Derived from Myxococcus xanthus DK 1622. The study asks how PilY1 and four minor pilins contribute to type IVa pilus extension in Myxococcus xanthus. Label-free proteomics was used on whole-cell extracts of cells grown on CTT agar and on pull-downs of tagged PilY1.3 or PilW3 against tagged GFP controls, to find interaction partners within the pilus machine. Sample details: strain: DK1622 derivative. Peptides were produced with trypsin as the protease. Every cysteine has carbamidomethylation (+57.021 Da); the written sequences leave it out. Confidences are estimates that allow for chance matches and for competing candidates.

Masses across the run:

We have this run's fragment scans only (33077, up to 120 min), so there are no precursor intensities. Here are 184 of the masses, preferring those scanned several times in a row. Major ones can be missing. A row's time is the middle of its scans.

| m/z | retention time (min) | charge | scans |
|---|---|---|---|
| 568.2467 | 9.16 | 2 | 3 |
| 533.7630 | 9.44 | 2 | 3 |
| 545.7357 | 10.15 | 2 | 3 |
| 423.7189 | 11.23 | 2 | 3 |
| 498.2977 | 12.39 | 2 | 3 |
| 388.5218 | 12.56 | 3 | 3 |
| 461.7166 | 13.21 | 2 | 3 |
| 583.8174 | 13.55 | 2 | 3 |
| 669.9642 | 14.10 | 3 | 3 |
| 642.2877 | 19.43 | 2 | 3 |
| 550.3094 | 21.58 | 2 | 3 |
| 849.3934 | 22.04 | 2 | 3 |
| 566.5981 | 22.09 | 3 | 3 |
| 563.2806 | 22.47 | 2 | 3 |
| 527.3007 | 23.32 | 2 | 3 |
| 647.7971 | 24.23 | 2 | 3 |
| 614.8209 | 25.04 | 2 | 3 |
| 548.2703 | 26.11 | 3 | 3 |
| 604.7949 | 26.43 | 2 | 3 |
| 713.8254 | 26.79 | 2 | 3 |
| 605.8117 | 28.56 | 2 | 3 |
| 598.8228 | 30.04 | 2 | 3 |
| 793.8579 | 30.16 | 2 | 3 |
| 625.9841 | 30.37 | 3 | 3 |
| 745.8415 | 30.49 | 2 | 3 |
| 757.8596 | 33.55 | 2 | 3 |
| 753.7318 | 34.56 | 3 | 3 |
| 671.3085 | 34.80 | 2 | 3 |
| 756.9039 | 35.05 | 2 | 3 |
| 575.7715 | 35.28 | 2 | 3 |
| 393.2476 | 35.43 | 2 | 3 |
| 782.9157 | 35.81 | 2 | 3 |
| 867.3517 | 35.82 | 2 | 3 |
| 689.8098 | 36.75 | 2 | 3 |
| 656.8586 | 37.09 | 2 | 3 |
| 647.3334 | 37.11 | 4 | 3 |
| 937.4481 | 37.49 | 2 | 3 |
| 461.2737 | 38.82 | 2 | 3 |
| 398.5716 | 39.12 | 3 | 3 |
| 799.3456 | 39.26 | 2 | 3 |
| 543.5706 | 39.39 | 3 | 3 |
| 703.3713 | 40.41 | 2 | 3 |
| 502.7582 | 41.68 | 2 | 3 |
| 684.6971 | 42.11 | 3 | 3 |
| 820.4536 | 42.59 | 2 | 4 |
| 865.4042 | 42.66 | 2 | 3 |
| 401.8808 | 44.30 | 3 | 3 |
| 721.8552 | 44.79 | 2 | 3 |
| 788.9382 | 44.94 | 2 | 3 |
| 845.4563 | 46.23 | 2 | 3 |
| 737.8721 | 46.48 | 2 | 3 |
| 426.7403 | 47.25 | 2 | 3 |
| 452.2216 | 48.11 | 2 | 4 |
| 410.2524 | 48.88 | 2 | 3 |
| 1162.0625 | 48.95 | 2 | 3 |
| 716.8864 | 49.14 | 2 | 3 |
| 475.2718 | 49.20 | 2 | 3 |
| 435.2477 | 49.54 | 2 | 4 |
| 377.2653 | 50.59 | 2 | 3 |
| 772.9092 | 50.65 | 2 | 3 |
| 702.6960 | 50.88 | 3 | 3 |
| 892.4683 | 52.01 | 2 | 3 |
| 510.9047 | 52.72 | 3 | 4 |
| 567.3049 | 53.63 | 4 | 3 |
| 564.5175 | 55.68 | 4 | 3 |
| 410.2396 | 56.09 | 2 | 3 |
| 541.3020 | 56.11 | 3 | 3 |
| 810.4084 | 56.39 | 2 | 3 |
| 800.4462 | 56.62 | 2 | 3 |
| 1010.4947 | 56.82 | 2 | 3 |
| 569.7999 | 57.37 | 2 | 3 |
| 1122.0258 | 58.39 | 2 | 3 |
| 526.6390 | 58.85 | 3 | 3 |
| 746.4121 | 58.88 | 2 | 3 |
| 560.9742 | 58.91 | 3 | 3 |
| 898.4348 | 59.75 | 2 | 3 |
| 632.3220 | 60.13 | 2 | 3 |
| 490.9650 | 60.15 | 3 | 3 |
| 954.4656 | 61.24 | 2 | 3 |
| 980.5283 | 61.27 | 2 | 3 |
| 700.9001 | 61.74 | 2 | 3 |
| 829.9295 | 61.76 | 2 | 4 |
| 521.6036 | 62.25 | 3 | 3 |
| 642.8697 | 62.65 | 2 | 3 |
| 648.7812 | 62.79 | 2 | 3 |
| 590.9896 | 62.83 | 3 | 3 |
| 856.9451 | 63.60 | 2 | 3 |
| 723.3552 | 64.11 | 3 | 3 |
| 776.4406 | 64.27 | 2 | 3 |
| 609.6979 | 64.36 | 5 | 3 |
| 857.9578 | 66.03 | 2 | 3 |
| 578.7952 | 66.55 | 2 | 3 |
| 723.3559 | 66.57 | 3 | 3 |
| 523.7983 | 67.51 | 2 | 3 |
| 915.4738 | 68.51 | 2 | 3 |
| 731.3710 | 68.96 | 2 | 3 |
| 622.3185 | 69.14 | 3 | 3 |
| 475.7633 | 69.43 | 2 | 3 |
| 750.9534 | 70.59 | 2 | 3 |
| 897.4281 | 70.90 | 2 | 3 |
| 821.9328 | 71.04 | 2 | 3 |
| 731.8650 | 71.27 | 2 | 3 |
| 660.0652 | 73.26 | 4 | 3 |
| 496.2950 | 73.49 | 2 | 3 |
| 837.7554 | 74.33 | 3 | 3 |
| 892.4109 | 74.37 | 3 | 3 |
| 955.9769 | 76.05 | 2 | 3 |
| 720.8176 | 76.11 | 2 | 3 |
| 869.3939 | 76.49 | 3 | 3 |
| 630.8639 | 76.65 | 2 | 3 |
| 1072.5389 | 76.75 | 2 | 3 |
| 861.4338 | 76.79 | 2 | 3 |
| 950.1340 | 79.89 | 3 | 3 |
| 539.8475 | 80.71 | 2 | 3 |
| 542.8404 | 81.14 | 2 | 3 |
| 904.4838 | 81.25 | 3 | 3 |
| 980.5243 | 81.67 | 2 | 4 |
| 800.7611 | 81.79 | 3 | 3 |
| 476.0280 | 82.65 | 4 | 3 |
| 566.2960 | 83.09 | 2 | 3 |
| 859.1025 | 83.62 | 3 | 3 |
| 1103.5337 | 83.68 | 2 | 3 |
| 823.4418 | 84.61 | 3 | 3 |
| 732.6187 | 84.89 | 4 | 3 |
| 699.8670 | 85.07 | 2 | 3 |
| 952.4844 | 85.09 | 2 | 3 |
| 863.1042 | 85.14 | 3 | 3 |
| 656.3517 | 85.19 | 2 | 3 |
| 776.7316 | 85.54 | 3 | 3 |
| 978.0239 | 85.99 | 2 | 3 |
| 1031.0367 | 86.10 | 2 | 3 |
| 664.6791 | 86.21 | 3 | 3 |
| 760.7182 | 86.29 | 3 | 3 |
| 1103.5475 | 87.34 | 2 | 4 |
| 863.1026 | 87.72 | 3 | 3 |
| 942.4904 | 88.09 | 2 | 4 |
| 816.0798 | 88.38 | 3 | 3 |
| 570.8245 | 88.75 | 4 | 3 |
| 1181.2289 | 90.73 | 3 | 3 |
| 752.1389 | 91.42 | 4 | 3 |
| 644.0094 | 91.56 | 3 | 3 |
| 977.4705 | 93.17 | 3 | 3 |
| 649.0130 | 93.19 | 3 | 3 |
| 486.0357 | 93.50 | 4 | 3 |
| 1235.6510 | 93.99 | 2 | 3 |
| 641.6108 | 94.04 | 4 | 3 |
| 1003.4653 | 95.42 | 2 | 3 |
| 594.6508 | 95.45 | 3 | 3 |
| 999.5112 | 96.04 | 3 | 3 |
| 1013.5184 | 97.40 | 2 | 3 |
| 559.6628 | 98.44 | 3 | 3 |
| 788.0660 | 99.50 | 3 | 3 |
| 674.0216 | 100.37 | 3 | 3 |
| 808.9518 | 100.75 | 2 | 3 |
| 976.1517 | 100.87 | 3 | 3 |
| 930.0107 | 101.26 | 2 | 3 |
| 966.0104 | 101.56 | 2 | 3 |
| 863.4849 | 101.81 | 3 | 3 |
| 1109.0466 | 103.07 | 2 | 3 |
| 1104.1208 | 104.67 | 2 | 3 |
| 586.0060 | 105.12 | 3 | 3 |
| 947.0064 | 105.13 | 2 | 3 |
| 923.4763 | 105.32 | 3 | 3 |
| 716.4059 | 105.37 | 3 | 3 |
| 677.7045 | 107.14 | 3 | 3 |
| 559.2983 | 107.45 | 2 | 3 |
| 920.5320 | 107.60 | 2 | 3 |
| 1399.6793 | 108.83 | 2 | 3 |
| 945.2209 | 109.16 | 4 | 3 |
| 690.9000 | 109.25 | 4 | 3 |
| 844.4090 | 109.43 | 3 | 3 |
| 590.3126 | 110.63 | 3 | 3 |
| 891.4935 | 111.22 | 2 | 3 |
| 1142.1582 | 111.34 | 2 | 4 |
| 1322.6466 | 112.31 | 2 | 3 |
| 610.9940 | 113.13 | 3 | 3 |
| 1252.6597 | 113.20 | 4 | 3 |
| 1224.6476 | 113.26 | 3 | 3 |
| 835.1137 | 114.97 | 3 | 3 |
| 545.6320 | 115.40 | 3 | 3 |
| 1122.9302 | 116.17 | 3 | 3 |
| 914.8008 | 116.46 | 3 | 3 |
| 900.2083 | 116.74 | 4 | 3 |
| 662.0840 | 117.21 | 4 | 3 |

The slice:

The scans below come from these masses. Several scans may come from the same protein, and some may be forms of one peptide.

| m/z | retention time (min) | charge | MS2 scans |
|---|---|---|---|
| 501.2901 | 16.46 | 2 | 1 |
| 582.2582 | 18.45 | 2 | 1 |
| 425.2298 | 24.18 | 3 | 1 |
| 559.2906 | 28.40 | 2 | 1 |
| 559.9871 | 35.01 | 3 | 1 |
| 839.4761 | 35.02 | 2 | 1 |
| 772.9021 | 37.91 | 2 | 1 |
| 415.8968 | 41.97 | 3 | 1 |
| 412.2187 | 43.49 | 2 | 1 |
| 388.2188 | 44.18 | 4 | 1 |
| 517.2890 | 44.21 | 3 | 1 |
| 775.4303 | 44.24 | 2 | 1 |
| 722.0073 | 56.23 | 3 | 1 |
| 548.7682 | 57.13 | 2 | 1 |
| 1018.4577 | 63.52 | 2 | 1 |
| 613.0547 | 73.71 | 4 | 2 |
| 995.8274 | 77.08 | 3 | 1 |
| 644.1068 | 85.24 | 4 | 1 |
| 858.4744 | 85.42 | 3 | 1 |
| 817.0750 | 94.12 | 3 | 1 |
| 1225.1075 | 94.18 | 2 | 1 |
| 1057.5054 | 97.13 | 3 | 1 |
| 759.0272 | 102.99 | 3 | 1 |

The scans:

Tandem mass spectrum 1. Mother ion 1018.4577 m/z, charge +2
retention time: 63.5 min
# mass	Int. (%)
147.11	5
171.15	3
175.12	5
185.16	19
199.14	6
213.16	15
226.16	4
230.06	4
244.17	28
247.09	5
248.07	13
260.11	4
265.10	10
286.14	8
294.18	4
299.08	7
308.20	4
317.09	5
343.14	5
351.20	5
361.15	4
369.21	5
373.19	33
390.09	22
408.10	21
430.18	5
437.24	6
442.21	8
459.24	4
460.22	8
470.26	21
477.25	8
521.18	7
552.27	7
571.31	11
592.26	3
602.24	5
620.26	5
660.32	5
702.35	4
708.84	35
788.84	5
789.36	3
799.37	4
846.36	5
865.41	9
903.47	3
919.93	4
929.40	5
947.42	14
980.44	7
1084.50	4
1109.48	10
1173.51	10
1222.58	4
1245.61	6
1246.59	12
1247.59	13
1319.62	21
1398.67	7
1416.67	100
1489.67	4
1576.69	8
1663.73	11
Annotation: 147.11 (y1) | 244.17 (y2) | 470.26 (y4) | 571.31 (y5) | 702.35 (y6) | 865.41 (y7) | 980.44 (y8) | 1109.48 (y9) | 1222.58 (y10) | 1319.62 (y11) | 660.32 (y11^2) | 1416.67 (y12) | 708.84 (y12^2) | 1576.69 (y13) | 213.16 (b2) | 373.19 (b3) | 460.22 (b4) | 620.26 (b5) | 1663.73 (b14) | 226.16 (y2-H2O) | 1398.67 (y12-H2O) | 442.21 (b4-H2O) | 602.24 (b5-H2O) | 185.16 (a2) | 592.26 (a5) | 230.06 (internal CS-H2O) | 248.07 (internal CS) | 260.11 (internal VC) | 308.20 (internal PPI) | 390.09 (internal CSC-H2O) | 408.10 (internal CSC) | 437.24 (internal PPIE) | 552.27 (internal PPIED)
Proposed sequence: LVCSCPPIEDYMTPEPK
Estimated confidence: 99%
Close rivals: n/a

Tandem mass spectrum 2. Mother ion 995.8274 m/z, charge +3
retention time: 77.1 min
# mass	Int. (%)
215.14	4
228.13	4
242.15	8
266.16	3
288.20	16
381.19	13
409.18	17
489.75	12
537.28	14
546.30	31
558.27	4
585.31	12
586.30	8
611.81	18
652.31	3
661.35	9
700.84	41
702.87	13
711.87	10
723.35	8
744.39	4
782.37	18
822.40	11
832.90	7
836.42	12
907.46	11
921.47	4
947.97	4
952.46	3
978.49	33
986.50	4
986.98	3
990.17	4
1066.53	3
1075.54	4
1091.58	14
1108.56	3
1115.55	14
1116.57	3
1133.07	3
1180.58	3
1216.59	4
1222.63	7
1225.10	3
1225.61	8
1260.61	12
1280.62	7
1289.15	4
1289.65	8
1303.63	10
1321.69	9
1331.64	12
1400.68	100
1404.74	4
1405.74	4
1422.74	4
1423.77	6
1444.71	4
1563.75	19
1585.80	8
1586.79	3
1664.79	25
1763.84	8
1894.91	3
Annotation: 288.20 (y2) | 546.30 (y4) | 822.40 (y6) | 921.47 (y7) | 1115.55 (y9) | 558.27 (y9^2) | 1216.59 (y10) | 1303.63 (y11) | 1400.68 (y12) | 700.84 (y12^2) | 1563.75 (y13) | 782.37 (y13^2) | 1664.79 (y14) | 832.90 (y14^2) | 1763.84 (y15) | 1894.91 (y16) | 947.97 (y16^2) | 1075.54 (y19^2) | 1225.10 (y22^2) | 1289.15 (y23^2) | 409.18 (b4) | 537.28 (b5) | 652.31 (b6) | 723.35 (b7) | 836.42 (b8) | 907.46 (b9) | 978.49 (b10) | 489.75 (b10^2) | 1091.58 (b11) | 1222.63 (b12) | 611.81 (b12^2) | 1321.69 (b13) | 661.35 (b13^2) | 1422.74 (b14) | 711.87 (b14^2) | 1585.80 (b15) | 1066.53 (y19-H2O^2) | 1280.62 (y23-NH3^2) | 1404.74 (b14-H2O) | 1405.74 (b14-NH3) | 702.87 (b14-H2O^2) | 381.19 (a4) | 990.17 (prec-NH3^3) | 266.16 (internal HK) | 1225.61 (y22^2 M+1) | 1289.65 (y23^2 M+1)
Proposed sequence: AEAHKDALAALMVTYPSTHGVFEEEIR
Estimated confidence: 99%
Close rivals: n/a

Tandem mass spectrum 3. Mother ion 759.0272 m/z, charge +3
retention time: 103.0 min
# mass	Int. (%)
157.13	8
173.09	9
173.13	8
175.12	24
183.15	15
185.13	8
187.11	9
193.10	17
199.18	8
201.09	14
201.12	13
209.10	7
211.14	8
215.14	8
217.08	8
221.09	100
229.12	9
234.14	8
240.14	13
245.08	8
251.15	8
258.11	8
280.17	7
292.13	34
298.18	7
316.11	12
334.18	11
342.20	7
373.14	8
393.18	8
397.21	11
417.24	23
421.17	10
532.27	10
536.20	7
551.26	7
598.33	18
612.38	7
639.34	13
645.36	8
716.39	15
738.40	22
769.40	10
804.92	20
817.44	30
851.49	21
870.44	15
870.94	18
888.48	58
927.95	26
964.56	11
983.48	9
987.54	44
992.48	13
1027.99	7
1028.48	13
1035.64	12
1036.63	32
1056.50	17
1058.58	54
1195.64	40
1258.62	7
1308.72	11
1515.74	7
Annotation: 175.12 (y1) | 417.24 (y3) | 532.27 (y4) | 645.36 (y5) | 716.39 (y6) | 817.44 (y7) | 888.48 (y8) | 987.54 (y9) | 1058.58 (y10) | 1195.64 (y11) | 598.33 (y11^2) | 1308.72 (y12) | 769.40 (y14^2) | 804.92 (y15^2) | 870.44 (y16^2) | 927.95 (y17^2) | 992.48 (y18^2) | 1027.99 (y19^2) | 1056.50 (y20^2) | 221.09 (b2) | 292.13 (b3) | 421.17 (b4) | 536.20 (b5) | 983.48 (y18-H2O^2) | 193.10 (a2) | 393.18 (a4) | 157.13 (internal AL-CO) | 173.09 (internal AT) | 185.13 (internal AL) | 201.09 (internal AE) | 201.12 (internal DI-CO) | 209.10 (internal HA) | 217.08 (internal ED-CO) | 229.12 (internal DI) | 245.08 (internal ED) | 251.15 (internal IH) | 258.11 (internal GAE) | 316.11 (internal AED) | 342.20 (internal LDL) | 373.14 (internal GAED) | 870.94 (y16^2 M+1) | 1028.48 (y19^2 M+1)
Proposed sequence: YGAEDMANDIHAVATALDLER
Estimated confidence: 99%
Close rivals: n/a
Another precursor seems to contribute: GTVTTVPNREDLTMPISEQLIVELYSK (4+, m/z 759.15): 234.14 (y2) | 397.21 (y3) | 639.34 (y5) | 738.40 (y6) | 851.49 (y7) | 1515.74 (b14)

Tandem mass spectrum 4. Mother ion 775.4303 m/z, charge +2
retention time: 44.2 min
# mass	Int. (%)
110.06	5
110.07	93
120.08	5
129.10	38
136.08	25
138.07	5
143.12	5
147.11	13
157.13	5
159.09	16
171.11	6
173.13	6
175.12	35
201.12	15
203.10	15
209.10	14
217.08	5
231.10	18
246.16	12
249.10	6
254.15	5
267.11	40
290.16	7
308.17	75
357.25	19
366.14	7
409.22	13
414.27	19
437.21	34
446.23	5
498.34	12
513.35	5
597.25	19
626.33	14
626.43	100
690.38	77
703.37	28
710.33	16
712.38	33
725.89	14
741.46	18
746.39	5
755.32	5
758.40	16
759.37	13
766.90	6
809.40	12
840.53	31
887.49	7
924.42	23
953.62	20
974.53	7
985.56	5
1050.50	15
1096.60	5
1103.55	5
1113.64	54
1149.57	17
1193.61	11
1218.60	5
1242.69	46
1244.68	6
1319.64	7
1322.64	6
Annotation: 147.11 (y1) | 357.25 (y3) | 513.35 (y4) | 626.43 (y5) | 741.46 (y6) | 840.53 (y7) | 953.62 (y8) | 1113.64 (y9) | 1242.69 (y10) | 690.38 (y11^2) | 725.89 (y12^2) | 171.11 (b2) | 308.17 (b3) | 437.21 (b4) | 597.25 (b5) | 710.33 (b6) | 809.40 (b7) | 924.42 (b8) | 1193.61 (b10) | 129.10 (y1-H2O) | 1096.60 (y9-NH3) | 290.16 (b3-H2O) | 143.12 (a2) | 409.22 (a4) | 209.10 (internal AH) | 249.10 (internal HE-H2O) | 267.11 (internal HE) | 110.07 (imm. H)
Proposed sequence: VAHECIVDLRPLK
Estimated confidence: 99%
Close rivals: n/a

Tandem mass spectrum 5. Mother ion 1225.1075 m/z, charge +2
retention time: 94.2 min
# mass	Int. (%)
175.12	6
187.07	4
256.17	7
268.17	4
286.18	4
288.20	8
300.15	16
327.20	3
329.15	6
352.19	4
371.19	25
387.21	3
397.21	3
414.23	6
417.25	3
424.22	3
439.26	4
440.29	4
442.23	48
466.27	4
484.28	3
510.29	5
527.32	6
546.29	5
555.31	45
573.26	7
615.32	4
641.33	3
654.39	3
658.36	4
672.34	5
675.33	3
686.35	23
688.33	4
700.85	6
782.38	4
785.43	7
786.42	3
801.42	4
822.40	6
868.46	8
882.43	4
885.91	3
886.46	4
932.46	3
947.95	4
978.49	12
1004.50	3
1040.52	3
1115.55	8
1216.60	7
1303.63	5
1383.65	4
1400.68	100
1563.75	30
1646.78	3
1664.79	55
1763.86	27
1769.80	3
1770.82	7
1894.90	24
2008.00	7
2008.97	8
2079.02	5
Compared with scan 2, the neutral mass is about 536.26 Da lighter. Recurring here: scan 2's y12, y12^2, y13, y13^2, y14, y15, y16 and y16^2. Shifted by that mass: scan 2's b8 to 300.15 (b3 here), b9 to 371.19 (b4 here), b10 to 442.23 (b5 here), b11 to 555.31 (b6 here), b12 to 686.35 (b7 here).
Annotation: 175.12 (y1) | 288.20 (y2) | 417.25 (y3) | 546.29 (y4) | 675.33 (y5) | 822.40 (y6) | 978.49 (y8) | 1115.55 (y9) | 1216.60 (y10) | 1303.63 (y11) | 1400.68 (y12) | 700.85 (y12^2) | 1563.75 (y13) | 782.38 (y13^2) | 1664.79 (y14) | 1763.86 (y15) | 882.43 (y15^2) | 1894.90 (y16) | 947.95 (y16^2) | 2008.00 (y17) | 1004.50 (y17^2) | 2079.02 (y18) | 187.07 (b2) | 300.15 (b3) | 371.19 (b4) | 442.23 (b5) | 555.31 (b6) | 686.35 (b7) | 785.43 (b8) | 886.46 (b9) | 1383.65 (y12-NH3) | 1646.78 (y14-H2O) | 424.22 (b5-H2O) | 868.46 (b9-H2O) | 414.23 (a5) | 527.32 (a6) | 658.36 (a7) | 256.17 (internal ALA) | 327.20 (internal ALAA) | 387.21 (internal AALM)
Proposed sequence: DALAALMVTYPSTHGVFEEEIR
Estimated confidence: 99%
Close rivals: n/a

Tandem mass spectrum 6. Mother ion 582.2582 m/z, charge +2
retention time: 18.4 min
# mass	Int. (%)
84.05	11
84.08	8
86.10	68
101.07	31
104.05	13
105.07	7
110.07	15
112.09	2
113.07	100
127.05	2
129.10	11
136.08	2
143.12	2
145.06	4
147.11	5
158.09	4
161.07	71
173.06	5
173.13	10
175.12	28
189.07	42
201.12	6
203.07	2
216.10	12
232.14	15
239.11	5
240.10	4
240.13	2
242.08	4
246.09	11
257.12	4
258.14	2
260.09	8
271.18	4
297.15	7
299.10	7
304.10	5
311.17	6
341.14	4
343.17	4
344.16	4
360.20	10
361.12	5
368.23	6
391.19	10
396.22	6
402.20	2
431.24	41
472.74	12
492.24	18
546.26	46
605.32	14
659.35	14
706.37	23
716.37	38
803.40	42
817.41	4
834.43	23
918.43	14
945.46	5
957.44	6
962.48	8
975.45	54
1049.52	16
Annotation: 175.12 (y1) | 232.14 (y2) | 360.20 (y3) | 431.24 (y4) | 546.26 (y5) | 659.35 (y6) | 716.37 (y7) | 803.40 (y8) | 402.20 (y8^2) | 918.43 (y9) | 975.45 (y10) | 189.07 (b2) | 246.09 (b3) | 361.12 (b4) | 158.09 (y1-NH3) | 343.17 (y3-NH3) | 957.44 (y10-H2O) | 161.07 (a2) | 127.05 (internal SG-H2O) | 145.06 (internal SG) | 173.06 (internal GD) | 203.07 (internal DS) | 240.13 (internal SGL-H2O) | 242.08 (internal GDS-H2O) | 257.12 (internal AQG) | 258.14 (internal SGL) | 260.09 (internal GDS) | 304.10 (internal MGD) | 84.05 (imm. Q-NH3) | 86.10 (imm. L/I) | 101.07 (imm. Q) | 104.05 (imm. M) | 112.09 (imm. R-NH3)
Proposed sequence: GMGDSGLDAQGR
Estimated confidence: 99%
Close rivals: n/a

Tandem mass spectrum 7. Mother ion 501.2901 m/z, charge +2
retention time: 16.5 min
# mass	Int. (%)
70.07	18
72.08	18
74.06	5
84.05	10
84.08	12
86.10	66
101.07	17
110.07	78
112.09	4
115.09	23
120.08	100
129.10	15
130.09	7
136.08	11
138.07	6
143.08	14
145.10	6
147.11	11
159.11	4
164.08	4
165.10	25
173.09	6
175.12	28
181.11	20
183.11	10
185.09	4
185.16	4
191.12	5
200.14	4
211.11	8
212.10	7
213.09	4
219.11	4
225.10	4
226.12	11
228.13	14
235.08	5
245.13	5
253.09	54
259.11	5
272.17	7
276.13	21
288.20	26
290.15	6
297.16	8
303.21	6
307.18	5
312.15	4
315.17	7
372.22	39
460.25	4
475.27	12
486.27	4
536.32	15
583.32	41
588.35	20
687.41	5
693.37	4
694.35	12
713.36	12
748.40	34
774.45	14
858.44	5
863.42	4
Annotation: 147.11 (y1) | 303.21 (y2) | 475.27 (y4) | 588.35 (y5) | 687.41 (y6) | 774.45 (y7) | 228.13 (b2) | 315.17 (b3) | 129.10 (y1-H2O) | 130.09 (y1-NH3) | 211.11 (b2-NH3) | 297.16 (b3-H2O) | 200.14 (a2) | 72.08 (imm. V) | 84.08 (imm. K-NH3) | 86.10 (imm. L/I) | 112.09 (imm. R-NH3)
Proposed sequence: LNSVLGDRK
Estimated confidence: 99%
Close rivals: n/a

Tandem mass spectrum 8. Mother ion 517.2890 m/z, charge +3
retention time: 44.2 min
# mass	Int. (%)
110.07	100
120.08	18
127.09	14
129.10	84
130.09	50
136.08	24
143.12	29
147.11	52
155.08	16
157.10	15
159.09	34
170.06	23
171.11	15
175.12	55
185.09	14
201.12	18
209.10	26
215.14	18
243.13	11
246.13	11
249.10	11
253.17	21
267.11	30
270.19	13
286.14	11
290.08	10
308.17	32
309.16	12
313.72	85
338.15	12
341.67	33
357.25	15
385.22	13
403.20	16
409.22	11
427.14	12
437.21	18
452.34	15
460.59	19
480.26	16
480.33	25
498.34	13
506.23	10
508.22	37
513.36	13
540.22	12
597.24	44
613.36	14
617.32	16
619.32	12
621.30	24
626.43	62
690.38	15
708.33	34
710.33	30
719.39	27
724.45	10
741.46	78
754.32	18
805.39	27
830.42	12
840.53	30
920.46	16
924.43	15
Same neutral mass as scan 4, at another charge and at about the same time. The peaks in common include scan 4's b6, b8, y1, y3, y5, y6, y7 and y11^2.
Annotation: 147.11 (y1) | 357.25 (y3) | 626.43 (y5) | 313.72 (y5^2) | 741.46 (y6) | 840.53 (y7) | 690.38 (y11^2) | 460.59 (y11^3) | 171.11 (b2) | 308.17 (b3) | 437.21 (b4) | 597.24 (b5) | 710.33 (b6) | 924.43 (b8) | 129.10 (y1-H2O) | 130.09 (y1-NH3) | 143.12 (a2) | 409.22 (a4) | 209.10 (internal AH) | 249.10 (internal HE-H2O) | 267.11 (internal HE) | 270.19 (internal LR) | 290.08 (internal EC) | 338.15 (internal AHE) | 385.22 (internal DLR) | 427.14 (internal HEC) | 480.33 (internal LRPL) | 540.22 (internal HECI) | 110.07 (imm. H)
Proposed sequence: VAHECIVDLRPLK
Estimated confidence: 99%
Close rivals: n/a

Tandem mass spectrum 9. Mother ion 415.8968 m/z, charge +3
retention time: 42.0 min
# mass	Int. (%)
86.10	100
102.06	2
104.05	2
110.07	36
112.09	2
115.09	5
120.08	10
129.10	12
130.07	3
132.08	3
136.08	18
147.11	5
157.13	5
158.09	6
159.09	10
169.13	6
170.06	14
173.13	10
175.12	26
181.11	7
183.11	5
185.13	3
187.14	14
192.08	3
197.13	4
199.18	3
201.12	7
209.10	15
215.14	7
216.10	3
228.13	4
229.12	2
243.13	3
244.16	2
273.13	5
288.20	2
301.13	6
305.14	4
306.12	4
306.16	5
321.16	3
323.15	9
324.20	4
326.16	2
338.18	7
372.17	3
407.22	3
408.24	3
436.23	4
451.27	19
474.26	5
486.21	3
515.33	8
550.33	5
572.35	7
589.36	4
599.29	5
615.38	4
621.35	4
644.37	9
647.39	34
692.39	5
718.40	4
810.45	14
Annotation: 175.12 (y1) | 338.18 (y2) | 451.27 (y3) | 550.33 (y4) | 647.39 (y5) | 324.20 (y5^2) | 810.45 (y6) | 474.26 (y7^2) | 228.13 (b2) | 436.23 (b4) | 599.29 (b5) | 158.09 (y1-NH3) | 321.16 (y2-NH3) | 408.24 (a4) | 169.13 (internal PV-CO) | 181.11 (internal AH-CO) | 197.13 (internal PV) | 209.10 (internal AH) | 273.13 (internal HY-CO) | 301.13 (internal HY) | 323.15 (internal NAH) | 372.17 (internal AHY) | 486.21 (internal NAHY) | 86.10 (imm. L/I) | 110.07 (imm. H) | 112.09 (imm. R-NH3) | 136.08 (imm. Y)
Proposed sequence: LNAHYPVLYR
Estimated confidence: 99%
Close rivals: n/a

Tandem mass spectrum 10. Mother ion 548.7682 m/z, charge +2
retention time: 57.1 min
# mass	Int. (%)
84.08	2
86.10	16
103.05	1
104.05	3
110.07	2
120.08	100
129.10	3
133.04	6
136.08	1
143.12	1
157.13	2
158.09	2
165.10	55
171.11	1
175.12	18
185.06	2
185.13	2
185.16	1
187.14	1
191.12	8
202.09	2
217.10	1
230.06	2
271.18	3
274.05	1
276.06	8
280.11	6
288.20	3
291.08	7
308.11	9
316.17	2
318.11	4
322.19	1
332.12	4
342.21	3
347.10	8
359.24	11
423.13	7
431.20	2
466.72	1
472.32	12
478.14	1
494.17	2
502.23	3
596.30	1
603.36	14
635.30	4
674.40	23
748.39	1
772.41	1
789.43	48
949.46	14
Annotation: 175.12 (y1) | 288.20 (y2) | 359.24 (y3) | 472.32 (y4) | 603.36 (y5) | 674.40 (y6) | 789.43 (y7) | 949.46 (y8) | 308.11 (b2) | 423.13 (b3) | 494.17 (b4) | 158.09 (y1-NH3) | 271.18 (y2-NH3) | 342.21 (y3-NH3) | 772.41 (y7-NH3) | 466.72 (y8-NH3^2) | 280.11 (a2) | 157.13 (internal IA-CO) | 185.13 (internal IA) | 276.06 (internal CD) | 316.17 (internal AMI) | 318.11 (internal DAM) | 347.10 (internal CDA) | 431.20 (internal DAMI) | 478.14 (internal CDAM) | 86.10 (imm. L/I) | 104.05 (imm. M) | 120.08 (imm. F) | 133.04 (imm. C(cam))
Proposed sequence: FCDAMIAIR
Estimated confidence: 99%
Close rivals: n/a

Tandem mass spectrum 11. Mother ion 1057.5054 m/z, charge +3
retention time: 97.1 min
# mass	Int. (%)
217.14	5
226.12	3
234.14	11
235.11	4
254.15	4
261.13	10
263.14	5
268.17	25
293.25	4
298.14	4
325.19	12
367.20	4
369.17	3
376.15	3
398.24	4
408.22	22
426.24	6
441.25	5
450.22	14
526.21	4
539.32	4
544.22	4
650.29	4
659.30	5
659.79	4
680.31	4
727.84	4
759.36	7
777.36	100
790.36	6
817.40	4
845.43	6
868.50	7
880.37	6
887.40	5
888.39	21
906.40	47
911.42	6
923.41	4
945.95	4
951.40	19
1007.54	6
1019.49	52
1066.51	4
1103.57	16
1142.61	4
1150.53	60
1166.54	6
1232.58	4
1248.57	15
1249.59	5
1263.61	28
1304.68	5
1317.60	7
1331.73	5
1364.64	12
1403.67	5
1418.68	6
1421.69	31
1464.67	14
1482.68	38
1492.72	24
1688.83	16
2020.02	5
Annotation: 234.14 (y2) | 450.22 (y4) | 680.31 (y6) | 777.36 (y7) | 906.40 (y8) | 1019.49 (y9) | 1150.53 (y10) | 1263.61 (y11) | 1364.64 (y12) | 1421.69 (y13) | 1492.72 (y14) | 1688.83 (y16) | 261.13 (b2) | 376.15 (b3) | 880.37 (b7) | 951.40 (b8) | 1248.57 (b11) | 1482.68 (b13) | 790.36 (b14^2) | 759.36 (y7-H2O) | 888.39 (y8-H2O) | 1403.67 (y13-H2O) | 887.40 (b8-CH4SO) | 1317.60 (b12-H2O) | 659.30 (b12-H2O^2) | 1464.67 (b13-H2O) | 923.41 (a8) | 235.11 (internal SF) | 268.17 (internal PVA) | 325.19 (internal PVAG) | 426.24 (internal PVAGT) | 539.32 (internal PVAGTL) | 544.22 (internal PTESE)
Proposed sequence: LM[+15.9949]DYGFHAPTVSFPVAGTLMIEPTESESK
Estimated confidence: 99%
Close rivals: n/a

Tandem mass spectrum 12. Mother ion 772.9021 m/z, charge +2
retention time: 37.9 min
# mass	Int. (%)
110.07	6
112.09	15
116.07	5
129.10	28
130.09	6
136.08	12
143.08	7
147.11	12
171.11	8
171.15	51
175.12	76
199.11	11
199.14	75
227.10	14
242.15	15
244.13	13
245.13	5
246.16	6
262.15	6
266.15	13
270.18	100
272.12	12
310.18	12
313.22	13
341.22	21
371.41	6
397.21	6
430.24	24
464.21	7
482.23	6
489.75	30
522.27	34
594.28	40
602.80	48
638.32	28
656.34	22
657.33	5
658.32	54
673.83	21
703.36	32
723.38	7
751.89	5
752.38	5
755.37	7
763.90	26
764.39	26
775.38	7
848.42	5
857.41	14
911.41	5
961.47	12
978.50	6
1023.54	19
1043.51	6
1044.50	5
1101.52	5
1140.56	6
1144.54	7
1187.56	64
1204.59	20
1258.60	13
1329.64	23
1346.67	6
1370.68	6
Annotation: 175.12 (y1) | 262.15 (y2) | 522.27 (y4) | 978.50 (y7) | 489.75 (y7^2) | 1204.59 (y9) | 602.80 (y9^2) | 638.32 (y10^2) | 1346.67 (y11) | 673.83 (y11^2) | 723.38 (y12^2) | 199.14 (b2) | 270.18 (b3) | 341.22 (b4) | 1023.54 (b9) | 1370.68 (b12) | 245.13 (y2-NH3) | 775.38 (y6-NH3) | 961.47 (y7-NH3) | 1187.56 (y9-NH3) | 594.28 (y9-NH3^2) | 1258.60 (y10-NH3) | 1329.64 (y11-NH3) | 171.15 (a2) | 313.22 (a4) | 763.90 (prec-H2O^2) | 764.39 (prec-NH3^2) | 143.08 (internal AA) | 171.11 (internal VA) | 199.11 (internal PE-CO) | 227.10 (internal PE) | 242.15 (internal VAA) | 112.09 (imm. R-NH3) | 136.08 (imm. Y)
Proposed sequence: VVAAPEWNRPYSR
Estimated confidence: 99%
Close rivals: n/a

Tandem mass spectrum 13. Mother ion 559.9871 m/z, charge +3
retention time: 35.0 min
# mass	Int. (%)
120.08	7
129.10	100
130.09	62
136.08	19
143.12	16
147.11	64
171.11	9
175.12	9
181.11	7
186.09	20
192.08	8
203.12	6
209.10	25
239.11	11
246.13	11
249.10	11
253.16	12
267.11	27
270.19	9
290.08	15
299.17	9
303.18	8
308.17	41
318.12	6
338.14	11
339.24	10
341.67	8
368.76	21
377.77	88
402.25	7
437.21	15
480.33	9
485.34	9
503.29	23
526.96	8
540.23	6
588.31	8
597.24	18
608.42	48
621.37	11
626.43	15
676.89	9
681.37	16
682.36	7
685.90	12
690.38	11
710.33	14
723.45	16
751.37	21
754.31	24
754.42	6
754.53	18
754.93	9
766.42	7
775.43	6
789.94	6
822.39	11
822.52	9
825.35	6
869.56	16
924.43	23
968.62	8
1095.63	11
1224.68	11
Compared with scan 4, this peptide measures about 128.09 Da heavier. Recurring here: scan 4's b2, b3, b4, b5, b6, b8 and y1. Shifted by that mass, divided by the ion's charge: scan 4's y3 to 485.34 (y4 here), y5 to 754.53 (y6 here), y6 to 869.56 (y7 here), y7 to 968.62 (y8 here), y11^2 to 754.42 (y12^2 here).
Annotation: 147.11 (y1) | 485.34 (y4) | 754.53 (y6) | 377.77 (y6^2) | 869.56 (y7) | 968.62 (y8) | 621.37 (y10^2) | 685.90 (y11^2) | 754.42 (y12^2) | 503.29 (y12^3) | 789.94 (y13^2) | 526.96 (y13^3) | 171.11 (b2) | 308.17 (b3) | 437.21 (b4) | 597.24 (b5) | 710.33 (b6) | 924.43 (b8) | 766.42 (b13^2) | 129.10 (y1-H2O) | 130.09 (y1-NH3) | 676.89 (y11-H2O^2) | 143.12 (a2) | 181.11 (internal AH-CO) | 209.10 (internal AH) | 239.11 (internal HE-CO) | 249.10 (internal HE-H2O) | 267.11 (internal HE) | 270.19 (internal LR) | 290.08 (internal EC) | 338.14 (internal AHE) | 339.24 (internal PLK) | 480.33 (internal LRPL) | 540.23 (internal HECI) | 754.93 (y12^2 M+1)
Proposed sequence: VAHECIVDLRPLKK
Estimated confidence: 99%
Close rivals: n/a
Another precursor seems to contribute: ANLAYADVAGR (2+, m/z 560.79): 175.12 (y1) | 186.09 (b2) | 299.17 (b3) | 303.18 (y3) | 402.25 (y4) | 588.31 (y6) | 751.37 (y7)

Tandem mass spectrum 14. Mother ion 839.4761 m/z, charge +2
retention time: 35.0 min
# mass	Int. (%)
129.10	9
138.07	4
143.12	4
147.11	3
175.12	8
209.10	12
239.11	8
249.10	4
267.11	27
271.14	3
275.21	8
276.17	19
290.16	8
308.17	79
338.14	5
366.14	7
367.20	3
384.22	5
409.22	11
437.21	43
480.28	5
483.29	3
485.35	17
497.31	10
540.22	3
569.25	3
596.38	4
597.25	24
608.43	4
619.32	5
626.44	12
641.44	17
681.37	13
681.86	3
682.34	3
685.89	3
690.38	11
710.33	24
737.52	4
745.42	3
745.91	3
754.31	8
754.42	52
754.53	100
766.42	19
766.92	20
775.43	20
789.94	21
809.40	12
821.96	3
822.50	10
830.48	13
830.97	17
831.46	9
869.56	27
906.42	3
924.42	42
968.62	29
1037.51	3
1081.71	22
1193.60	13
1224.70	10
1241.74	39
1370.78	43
Same neutral mass as scan 13, at another charge and at about the same time. The peaks in common include scan 13's y1, y4, y6, y7, y8, y11^2, y12^2 and y13^2.
Annotation: 147.11 (y1) | 275.21 (y2) | 485.35 (y4) | 641.44 (y5) | 754.53 (y6) | 869.56 (y7) | 968.62 (y8) | 1081.71 (y9) | 1241.74 (y10) | 1370.78 (y11) | 685.89 (y11^2) | 754.42 (y12^2) | 789.94 (y13^2) | 308.17 (b3) | 437.21 (b4) | 597.25 (b5) | 710.33 (b6) | 809.40 (b7) | 924.42 (b8) | 1037.51 (b9) | 1193.60 (b10) | 766.42 (b13^2) | 129.10 (y1-H2O) | 1224.70 (y10-NH3) | 745.42 (y12-H2O^2) | 745.91 (y12-NH3^2) | 290.16 (b3-H2O) | 906.42 (b8-H2O) | 143.12 (a2) | 409.22 (a4) | 569.25 (a5) | 830.48 (prec-H2O^2) | 209.10 (internal AH) | 239.11 (internal HE-CO) | 249.10 (internal HE-H2O) | 267.11 (internal HE) | 338.14 (internal AHE) | 540.22 (internal HECI) | 766.92 (b13^2 M+1) | 830.97 (prec-H2O^2 M+1)
Proposed sequence: VAHECIVDLRPLKK
Estimated confidence: 99%
Close rivals: n/a

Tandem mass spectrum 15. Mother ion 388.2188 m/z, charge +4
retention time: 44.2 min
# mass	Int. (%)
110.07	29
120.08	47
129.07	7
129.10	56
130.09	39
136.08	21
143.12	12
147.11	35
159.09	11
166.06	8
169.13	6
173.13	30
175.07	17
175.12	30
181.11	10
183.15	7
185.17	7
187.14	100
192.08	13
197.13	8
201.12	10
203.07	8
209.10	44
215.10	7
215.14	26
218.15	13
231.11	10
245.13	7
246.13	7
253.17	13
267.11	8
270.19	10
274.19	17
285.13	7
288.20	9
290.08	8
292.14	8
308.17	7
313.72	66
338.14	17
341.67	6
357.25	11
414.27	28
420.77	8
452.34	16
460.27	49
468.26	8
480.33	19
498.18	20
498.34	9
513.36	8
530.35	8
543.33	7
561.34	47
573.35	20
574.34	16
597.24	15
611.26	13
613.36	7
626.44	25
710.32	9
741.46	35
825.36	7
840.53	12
The same neutral mass as scan 4, at another charge and at about the same time. Shared peaks include scan 4's b5, b6, y1, y3, y4, y5, y6 and y7.
Annotation: 147.11 (y1) | 357.25 (y3) | 513.36 (y4) | 626.44 (y5) | 313.72 (y5^2) | 741.46 (y6) | 840.53 (y7) | 420.77 (y7^2) | 308.17 (b3) | 597.24 (b5) | 710.32 (b6) | 129.10 (y1-H2O) | 130.09 (y1-NH3) | 143.12 (a2) | 338.14 (internal AHE) | 480.33 (internal LRPL) | 498.18 (internal AHEC) | 110.07 (imm. H)
Proposed sequence: VAHECIVDLRPLK
Estimated confidence: 99%
Close rivals: n/a

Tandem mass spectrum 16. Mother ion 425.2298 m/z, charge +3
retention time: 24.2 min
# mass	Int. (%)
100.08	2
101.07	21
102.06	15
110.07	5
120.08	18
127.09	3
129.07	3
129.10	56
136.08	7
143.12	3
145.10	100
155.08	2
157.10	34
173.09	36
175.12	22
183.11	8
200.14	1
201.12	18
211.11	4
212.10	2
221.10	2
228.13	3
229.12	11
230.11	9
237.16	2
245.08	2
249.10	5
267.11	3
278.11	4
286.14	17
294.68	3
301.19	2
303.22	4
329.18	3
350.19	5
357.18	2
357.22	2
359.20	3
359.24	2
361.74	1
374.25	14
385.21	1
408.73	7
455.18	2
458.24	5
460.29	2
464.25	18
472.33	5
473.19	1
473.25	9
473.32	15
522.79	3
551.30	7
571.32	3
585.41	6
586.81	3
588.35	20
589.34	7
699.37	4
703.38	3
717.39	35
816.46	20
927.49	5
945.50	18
Annotation: 175.12 (y1) | 303.22 (y2) | 374.25 (y3) | 473.32 (y4) | 237.16 (y4^2) | 588.35 (y5) | 294.68 (y5^2) | 717.39 (y6) | 359.20 (y6^2) | 816.46 (y7) | 408.73 (y7^2) | 945.50 (y8) | 473.25 (y8^2) | 522.79 (y9^2) | 551.30 (y10^2) | 586.81 (y11^2) | 173.09 (b2) | 230.11 (b3) | 329.18 (b4) | 571.32 (y5-NH3) | 699.37 (y6-H2O) | 350.19 (y6-H2O^2) | 927.49 (y8-H2O) | 464.25 (y8-H2O^2) | 155.08 (b2-H2O) | 212.10 (b3-H2O) | 145.10 (a2) | 301.19 (a4) | 101.07 (internal AG-CO) | 129.07 (internal AG) | 129.10 (internal GV-CO) | 157.10 (internal GV) | 200.14 (internal AK) | 201.12 (internal VE-CO) | 211.11 (internal VE-H2O) | 228.13 (internal AGV) | 229.12 (internal VE) | 245.08 (internal ED) | 286.14 (internal GVE) | 357.18 (internal AGVE) | 385.21 (internal GVEV) | 473.19 (internal EVED) | 102.06 (imm. E)
Proposed sequence: TAGVEVEDVAKR
Estimated confidence: 99%
Close rivals: n/a

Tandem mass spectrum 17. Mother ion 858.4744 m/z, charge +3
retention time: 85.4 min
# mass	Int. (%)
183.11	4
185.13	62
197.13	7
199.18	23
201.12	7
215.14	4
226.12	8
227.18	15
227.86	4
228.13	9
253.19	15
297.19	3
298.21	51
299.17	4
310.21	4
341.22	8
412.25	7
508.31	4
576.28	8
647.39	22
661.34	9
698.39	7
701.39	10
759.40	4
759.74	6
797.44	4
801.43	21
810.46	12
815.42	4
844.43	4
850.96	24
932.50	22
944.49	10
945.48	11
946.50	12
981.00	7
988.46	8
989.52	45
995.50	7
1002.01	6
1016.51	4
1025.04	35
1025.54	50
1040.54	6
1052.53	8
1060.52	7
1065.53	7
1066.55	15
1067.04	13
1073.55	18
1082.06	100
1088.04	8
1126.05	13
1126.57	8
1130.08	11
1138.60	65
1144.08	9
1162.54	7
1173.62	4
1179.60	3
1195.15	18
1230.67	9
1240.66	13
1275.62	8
Annotation: 647.39 (y5) | 810.46 (y6) | 701.39 (y11^2) | 801.43 (y13^2) | 850.96 (y14^2) | 932.50 (y15^2) | 989.52 (y16^2) | 1025.04 (y17^2) | 1082.06 (y18^2) | 1138.60 (y19^2) | 759.40 (y19^3) | 1195.15 (y20^2) | 1230.67 (y21^2) | 185.13 (b2) | 298.21 (b3) | 981.00 (y16-NH3^2) | 1016.51 (y17-NH3^2) | 1073.55 (y18-NH3^2) | 1130.08 (y19-NH3^2) | 508.31 (b5-NH3) | 197.13 (internal PV) | 199.18 (internal IL-CO) | 227.18 (internal IL) | 228.13 (internal LN) | 299.17 (internal LNA) | 310.21 (internal PVL) | 341.22 (internal ILN) | 412.25 (internal AILN) | 1025.54 (y17^2 M+1)
Proposed sequence: LAILNANYVAERLNAHYPVLYR
Estimated confidence: 99%
Close rivals: n/a

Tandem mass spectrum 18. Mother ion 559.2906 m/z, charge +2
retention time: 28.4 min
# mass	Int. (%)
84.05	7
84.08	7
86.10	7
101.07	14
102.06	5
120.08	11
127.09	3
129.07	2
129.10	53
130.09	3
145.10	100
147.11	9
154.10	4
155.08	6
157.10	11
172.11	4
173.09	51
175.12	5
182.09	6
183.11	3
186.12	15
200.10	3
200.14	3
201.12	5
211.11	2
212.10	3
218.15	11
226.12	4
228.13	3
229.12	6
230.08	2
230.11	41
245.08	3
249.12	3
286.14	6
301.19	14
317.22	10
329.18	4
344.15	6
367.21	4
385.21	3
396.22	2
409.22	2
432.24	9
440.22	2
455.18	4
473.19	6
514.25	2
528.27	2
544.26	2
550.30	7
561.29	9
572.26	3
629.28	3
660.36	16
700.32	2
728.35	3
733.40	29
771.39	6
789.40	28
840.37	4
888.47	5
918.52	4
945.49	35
Relative to scan 16, the neutral mass is about 156.10 Da lighter. Recurring here: scan 16's b2, b3 and b4. Moved by the same mass: that scan's y2 to 147.11 (y1 here), y3 to 218.15 (y2 here), y4 to 317.22 (y3 here), y5 to 432.24 (y4 here), y6 to 561.29 (y5 here).
Annotation: 147.11 (y1) | 218.15 (y2) | 317.22 (y3) | 432.24 (y4) | 561.29 (y5) | 660.36 (y6) | 789.40 (y7) | 888.47 (y8) | 945.49 (y9) | 173.09 (b2) | 230.11 (b3) | 329.18 (b4) | 129.10 (y1-H2O) | 130.09 (y1-NH3) | 200.14 (y2-H2O) | 201.12 (y2-NH3) | 544.26 (y5-NH3) | 771.39 (y7-H2O) | 155.08 (b2-H2O) | 212.10 (b3-H2O) | 440.22 (b5-H2O) | 145.10 (a2) | 301.19 (a4) | 101.07 (internal AG-CO) | 129.07 (internal AG) | 157.10 (internal GV) | 211.11 (internal VE-H2O) | 228.13 (internal AGV) | 229.12 (internal VE) | 245.08 (internal ED) | 286.14 (internal GVE) | 344.15 (internal VED) | 385.21 (internal GVEV) | 473.19 (internal EVED) | 84.05 (imm. E-H2O) | 84.08 (imm. K-NH3) | 102.06 (imm. E)
Proposed sequence: TAGVEVEDVAK
Estimated confidence: 99%
Close rivals: n/a

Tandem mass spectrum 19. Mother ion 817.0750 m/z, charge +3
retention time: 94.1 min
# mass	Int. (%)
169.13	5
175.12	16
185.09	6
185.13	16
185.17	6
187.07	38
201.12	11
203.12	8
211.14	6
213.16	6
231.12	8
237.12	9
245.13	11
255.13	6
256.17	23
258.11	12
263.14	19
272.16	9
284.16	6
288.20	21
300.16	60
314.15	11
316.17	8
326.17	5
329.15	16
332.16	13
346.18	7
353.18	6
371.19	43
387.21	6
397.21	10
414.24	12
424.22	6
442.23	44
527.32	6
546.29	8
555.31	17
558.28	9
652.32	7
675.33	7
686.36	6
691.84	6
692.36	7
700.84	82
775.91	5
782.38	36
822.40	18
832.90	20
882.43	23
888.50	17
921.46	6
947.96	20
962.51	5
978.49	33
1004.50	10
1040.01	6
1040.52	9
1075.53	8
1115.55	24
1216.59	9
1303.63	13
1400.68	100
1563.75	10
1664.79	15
Same neutral mass as scan 5, at another charge and at about the same time. Recurring here: that scan's y12, y12^2, y13, y13^2, y14, y15^2, y16^2 and y17^2.
Annotation: 175.12 (y1) | 288.20 (y2) | 546.29 (y4) | 675.33 (y5) | 822.40 (y6) | 921.46 (y7) | 978.49 (y8) | 1115.55 (y9) | 558.28 (y9^2) | 1216.59 (y10) | 1303.63 (y11) | 652.32 (y11^2) | 1400.68 (y12) | 700.84 (y12^2) | 1563.75 (y13) | 782.38 (y13^2) | 1664.79 (y14) | 832.90 (y14^2) | 882.43 (y15^2) | 947.96 (y16^2) | 1004.50 (y17^2) | 1040.01 (y18^2) | 1075.53 (y19^2) | 187.07 (b2) | 300.16 (b3) | 371.19 (b4) | 442.23 (b5) | 555.31 (b6) | 686.36 (b7) | 691.84 (y12-H2O^2) | 353.18 (b4-H2O) | 424.22 (b5-H2O) | 272.16 (a3) | 414.24 (a5) | 527.32 (a6) | 185.09 (internal PS) | 185.13 (internal AL) | 201.12 (internal VT) | 203.12 (internal MV-CO) | 231.12 (internal MV) | 245.13 (internal LM) | 256.17 (internal ALA) | 314.15 (internal MVT-H2O) | 316.17 (internal ALM) | 332.16 (internal MVT) | 387.21 (internal AALM) | 1040.52 (y18^2 M+1)
Proposed sequence: DALAALMVTYPSTHGVFEEEIR
Estimated confidence: 99%
Close rivals: n/a

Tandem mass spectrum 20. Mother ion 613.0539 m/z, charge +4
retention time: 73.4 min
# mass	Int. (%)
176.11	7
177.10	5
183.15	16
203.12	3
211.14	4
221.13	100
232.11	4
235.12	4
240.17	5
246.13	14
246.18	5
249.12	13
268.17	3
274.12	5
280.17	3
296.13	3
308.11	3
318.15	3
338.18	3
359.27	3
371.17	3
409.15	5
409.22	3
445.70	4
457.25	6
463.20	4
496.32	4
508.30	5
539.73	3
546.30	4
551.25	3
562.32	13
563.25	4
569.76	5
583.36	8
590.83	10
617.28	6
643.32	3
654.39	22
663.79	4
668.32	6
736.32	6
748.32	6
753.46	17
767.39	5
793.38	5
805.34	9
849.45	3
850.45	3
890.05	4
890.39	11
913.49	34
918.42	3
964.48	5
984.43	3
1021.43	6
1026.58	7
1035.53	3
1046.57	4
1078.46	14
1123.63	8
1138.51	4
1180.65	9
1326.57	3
Annotation: 246.18 (y2) | 359.27 (y3) | 496.32 (y4) | 583.36 (y5) | 654.39 (y6) | 753.46 (y7) | 913.49 (y8) | 457.25 (y8^2) | 1026.58 (y9) | 1123.63 (y10) | 562.32 (y10^2) | 1180.65 (y11) | 590.83 (y11^2) | 964.48 (y20^2) | 643.32 (y20^3) | 249.12 (b2) | 409.15 (b3) | 984.43 (b10) | 1138.51 (b12) | 569.76 (b12^2) | 1326.57 (b14) | 663.79 (b14^2) | 221.13 (a2) | 183.15 (internal IP-CO) | 211.14 (internal IP) | 235.12 (internal PH) | 246.13 (internal CI-CO) | 268.17 (internal GPI) | 274.12 (internal CI) | 296.13 (internal ASH) | 308.11 (internal FC) | 338.18 (internal SHL) | 371.17 (internal CIP) | 409.22 (internal ASHL) | 463.20 (internal PHGGGG)
Proposed sequence: TFCIPHGGGGPGMGPICVASHLVK
Estimated confidence: 99%
Close rivals: n/a

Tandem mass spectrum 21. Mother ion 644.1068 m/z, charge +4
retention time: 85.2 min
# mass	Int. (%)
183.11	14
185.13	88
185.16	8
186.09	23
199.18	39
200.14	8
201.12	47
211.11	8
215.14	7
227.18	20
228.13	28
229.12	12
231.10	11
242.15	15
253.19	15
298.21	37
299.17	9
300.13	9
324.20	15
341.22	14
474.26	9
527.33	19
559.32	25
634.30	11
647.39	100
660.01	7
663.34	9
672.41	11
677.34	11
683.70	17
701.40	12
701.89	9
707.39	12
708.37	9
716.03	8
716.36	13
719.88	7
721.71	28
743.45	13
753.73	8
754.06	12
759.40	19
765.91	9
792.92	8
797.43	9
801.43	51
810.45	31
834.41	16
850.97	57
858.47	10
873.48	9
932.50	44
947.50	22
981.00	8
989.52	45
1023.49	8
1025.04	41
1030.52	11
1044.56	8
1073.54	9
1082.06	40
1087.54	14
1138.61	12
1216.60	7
The same neutral mass as scan 17, in a different charge state and at about the same time. The peaks in common include scan 17's y13^2, y14^2, y15^2, y16^2, y17^2, y18^2, y19^2 and y19^3.
Annotation: 647.39 (y5) | 324.20 (y5^2) | 810.45 (y6) | 947.50 (y7) | 474.26 (y7^2) | 701.40 (y11^2) | 765.91 (y12^2) | 801.43 (y13^2) | 850.97 (y14^2) | 932.50 (y15^2) | 989.52 (y16^2) | 660.01 (y16^3) | 1025.04 (y17^2) | 683.70 (y17^3) | 1082.06 (y18^2) | 721.71 (y18^3) | 1138.61 (y19^2) | 759.40 (y19^3) | 185.13 (b2) | 298.21 (b3) | 873.48 (b8) | 792.92 (y13-NH3^2) | 981.00 (y16-NH3^2) | 1073.54 (y18-NH3^2) | 858.47 (prec^3) | 186.09 (internal NA) | 199.18 (internal IL-CO) | 200.14 (internal LN-CO) | 227.18 (internal IL) | 228.13 (internal LN) | 299.17 (internal LNA) | 300.13 (internal NAN) | 341.22 (internal ILN)
Proposed sequence: LAILNANYVAERLNAHYPVLYR
Estimated confidence: 99%
Close rivals: n/a

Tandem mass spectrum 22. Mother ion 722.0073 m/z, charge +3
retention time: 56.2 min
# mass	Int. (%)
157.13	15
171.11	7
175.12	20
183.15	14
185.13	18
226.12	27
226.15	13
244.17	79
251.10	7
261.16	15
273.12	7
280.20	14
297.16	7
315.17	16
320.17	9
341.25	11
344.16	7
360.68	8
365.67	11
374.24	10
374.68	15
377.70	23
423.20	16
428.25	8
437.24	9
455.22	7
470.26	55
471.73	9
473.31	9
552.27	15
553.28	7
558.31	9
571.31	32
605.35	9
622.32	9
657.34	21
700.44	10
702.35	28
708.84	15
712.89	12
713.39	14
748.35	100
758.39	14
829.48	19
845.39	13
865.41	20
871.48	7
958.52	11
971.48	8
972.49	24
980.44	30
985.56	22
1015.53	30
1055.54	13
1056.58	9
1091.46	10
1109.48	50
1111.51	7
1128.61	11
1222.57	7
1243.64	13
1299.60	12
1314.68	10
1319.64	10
Relative to scan 1, the neutral mass is about 128.10 Da heavier. Recurring here: scan 1's y5, y6, y7, y8, y9, y10, y11 and y12^2. Moved by the same mass: that scan's b2 to 341.25 (b3 here), b5 to 748.35 (b6 here).
Annotation: 244.17 (y2) | 470.26 (y4) | 571.31 (y5) | 702.35 (y6) | 865.41 (y7) | 980.44 (y8) | 1109.48 (y9) | 1222.57 (y10) | 1319.64 (y11) | 708.84 (y12^2) | 341.25 (b3) | 748.35 (b6) | 374.68 (b6^2) | 845.39 (b7) | 423.20 (b7^2) | 471.73 (b8^2) | 1055.54 (b9) | 1299.60 (b11) | 226.15 (y2-H2O) | 1091.46 (y9-H2O) | 365.67 (b6-H2O^2) | 437.24 (internal PPIE) | 455.22 (internal PIED) | 552.27 (internal PPIED)
Proposed sequence: KLVCSCPPIEDYMTPEPK
Estimated confidence: 99%
Close rivals: n/a

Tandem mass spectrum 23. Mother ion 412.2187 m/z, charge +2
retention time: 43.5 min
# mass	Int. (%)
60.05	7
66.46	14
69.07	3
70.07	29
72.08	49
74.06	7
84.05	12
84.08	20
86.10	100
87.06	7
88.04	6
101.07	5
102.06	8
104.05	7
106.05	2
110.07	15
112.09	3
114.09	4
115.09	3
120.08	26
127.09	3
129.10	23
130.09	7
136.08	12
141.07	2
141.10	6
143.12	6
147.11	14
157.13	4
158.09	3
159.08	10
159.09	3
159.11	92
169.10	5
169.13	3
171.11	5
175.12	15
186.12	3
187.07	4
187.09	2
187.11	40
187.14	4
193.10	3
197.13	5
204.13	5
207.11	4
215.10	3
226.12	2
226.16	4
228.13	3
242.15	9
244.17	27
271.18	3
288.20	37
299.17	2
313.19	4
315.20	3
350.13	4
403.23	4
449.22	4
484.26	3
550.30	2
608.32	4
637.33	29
Annotation: 175.12 (y1) | 288.20 (y2) | 403.23 (y3) | 550.30 (y4) | 637.33 (y5) | 187.11 (b2) | 158.09 (y1-NH3) | 271.18 (y2-NH3) | 169.10 (b2-H2O) | 60.05 (a1) | 159.11 (a2) | 350.13 (internal SFD) | 72.08 (imm. V) | 86.10 (imm. L/I) | 88.04 (imm. D) | 112.09 (imm. R-NH3) | 120.08 (imm. F)
Proposed sequence: SVSFDLR
Estimated confidence: 99%
Close rivals: n/a

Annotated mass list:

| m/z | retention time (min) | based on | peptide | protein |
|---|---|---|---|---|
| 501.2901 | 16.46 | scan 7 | LNSVLGDRK | gcvP |
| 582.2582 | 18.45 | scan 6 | GMGDSGLDAQGR | Hydrolase, alpha/beta fold family (Q1CVH4) |
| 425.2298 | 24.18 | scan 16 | TAGVEVEDVAKR | gcvP |
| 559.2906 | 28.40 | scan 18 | TAGVEVEDVAK | gcvP |
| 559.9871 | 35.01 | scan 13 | VAHECIVDLRPLKK | gcvP |
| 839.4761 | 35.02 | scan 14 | VAHECIVDLRPLKK | gcvP |
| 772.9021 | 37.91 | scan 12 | VVAAPEWNRPYSR | gcvP |
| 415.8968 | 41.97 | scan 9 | LNAHYPVLYR | gcvP |
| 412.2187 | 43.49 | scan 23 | SVSFDLR | Hydrolase, alpha/beta fold family (Q1CVH4) |
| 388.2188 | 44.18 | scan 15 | VAHECIVDLRPLK | gcvP |
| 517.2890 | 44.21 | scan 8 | VAHECIVDLRPLK | gcvP |
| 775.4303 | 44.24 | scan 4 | VAHECIVDLRPLK | gcvP |
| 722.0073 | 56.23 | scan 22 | KLVCSCPPIEDYMTPEPK | gcvP |
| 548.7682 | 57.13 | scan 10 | FCDAMIAIR | gcvP |
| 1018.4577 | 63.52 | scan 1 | LVCSCPPIEDYMTPEPK | gcvP |
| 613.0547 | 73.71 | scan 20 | TFCIPHGGGGPGMGPICVASHLVK | gcvP |
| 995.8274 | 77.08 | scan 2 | AEAHKDALAALMVTYPSTHGVFEEEIR | gcvP |
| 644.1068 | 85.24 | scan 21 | LAILNANYVAERLNAHYPVLYR | gcvP |
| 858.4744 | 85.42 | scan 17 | LAILNANYVAERLNAHYPVLYR | gcvP |
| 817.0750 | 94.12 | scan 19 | DALAALMVTYPSTHGVFEEEIR | gcvP |
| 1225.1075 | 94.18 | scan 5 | DALAALMVTYPSTHGVFEEEIR | gcvP |
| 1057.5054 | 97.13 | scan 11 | LM[+15.9949]DYGFHAPTVSFPVAGTLMIEPTESESK | gcvP |
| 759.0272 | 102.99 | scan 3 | YGAEDMANDIHAVATALDLER | Hydrolase, alpha/beta fold family (Q1CVH4) |

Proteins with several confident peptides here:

- Scans 1, 2, 4, 5, 7, 8, 9, 10, 11, 12, 13, 14, 15, 16, 17, 18, 19, 20, 21 and 22: 15 peptides of Glycine dehydrogenase (decarboxylating) (gcvP, Q1D7X2). These scans cover residues 642-668, 712-735, 786-807, 813-867, 873-881, 908-920 and 942-967 of its 971 residues.
- Scans 3, 6 and 23: 3 peptides of Hydrolase, alpha/beta fold family (MXAN_7496, Q1CVH4). These scans cover residues 51-90 of its 259 residues.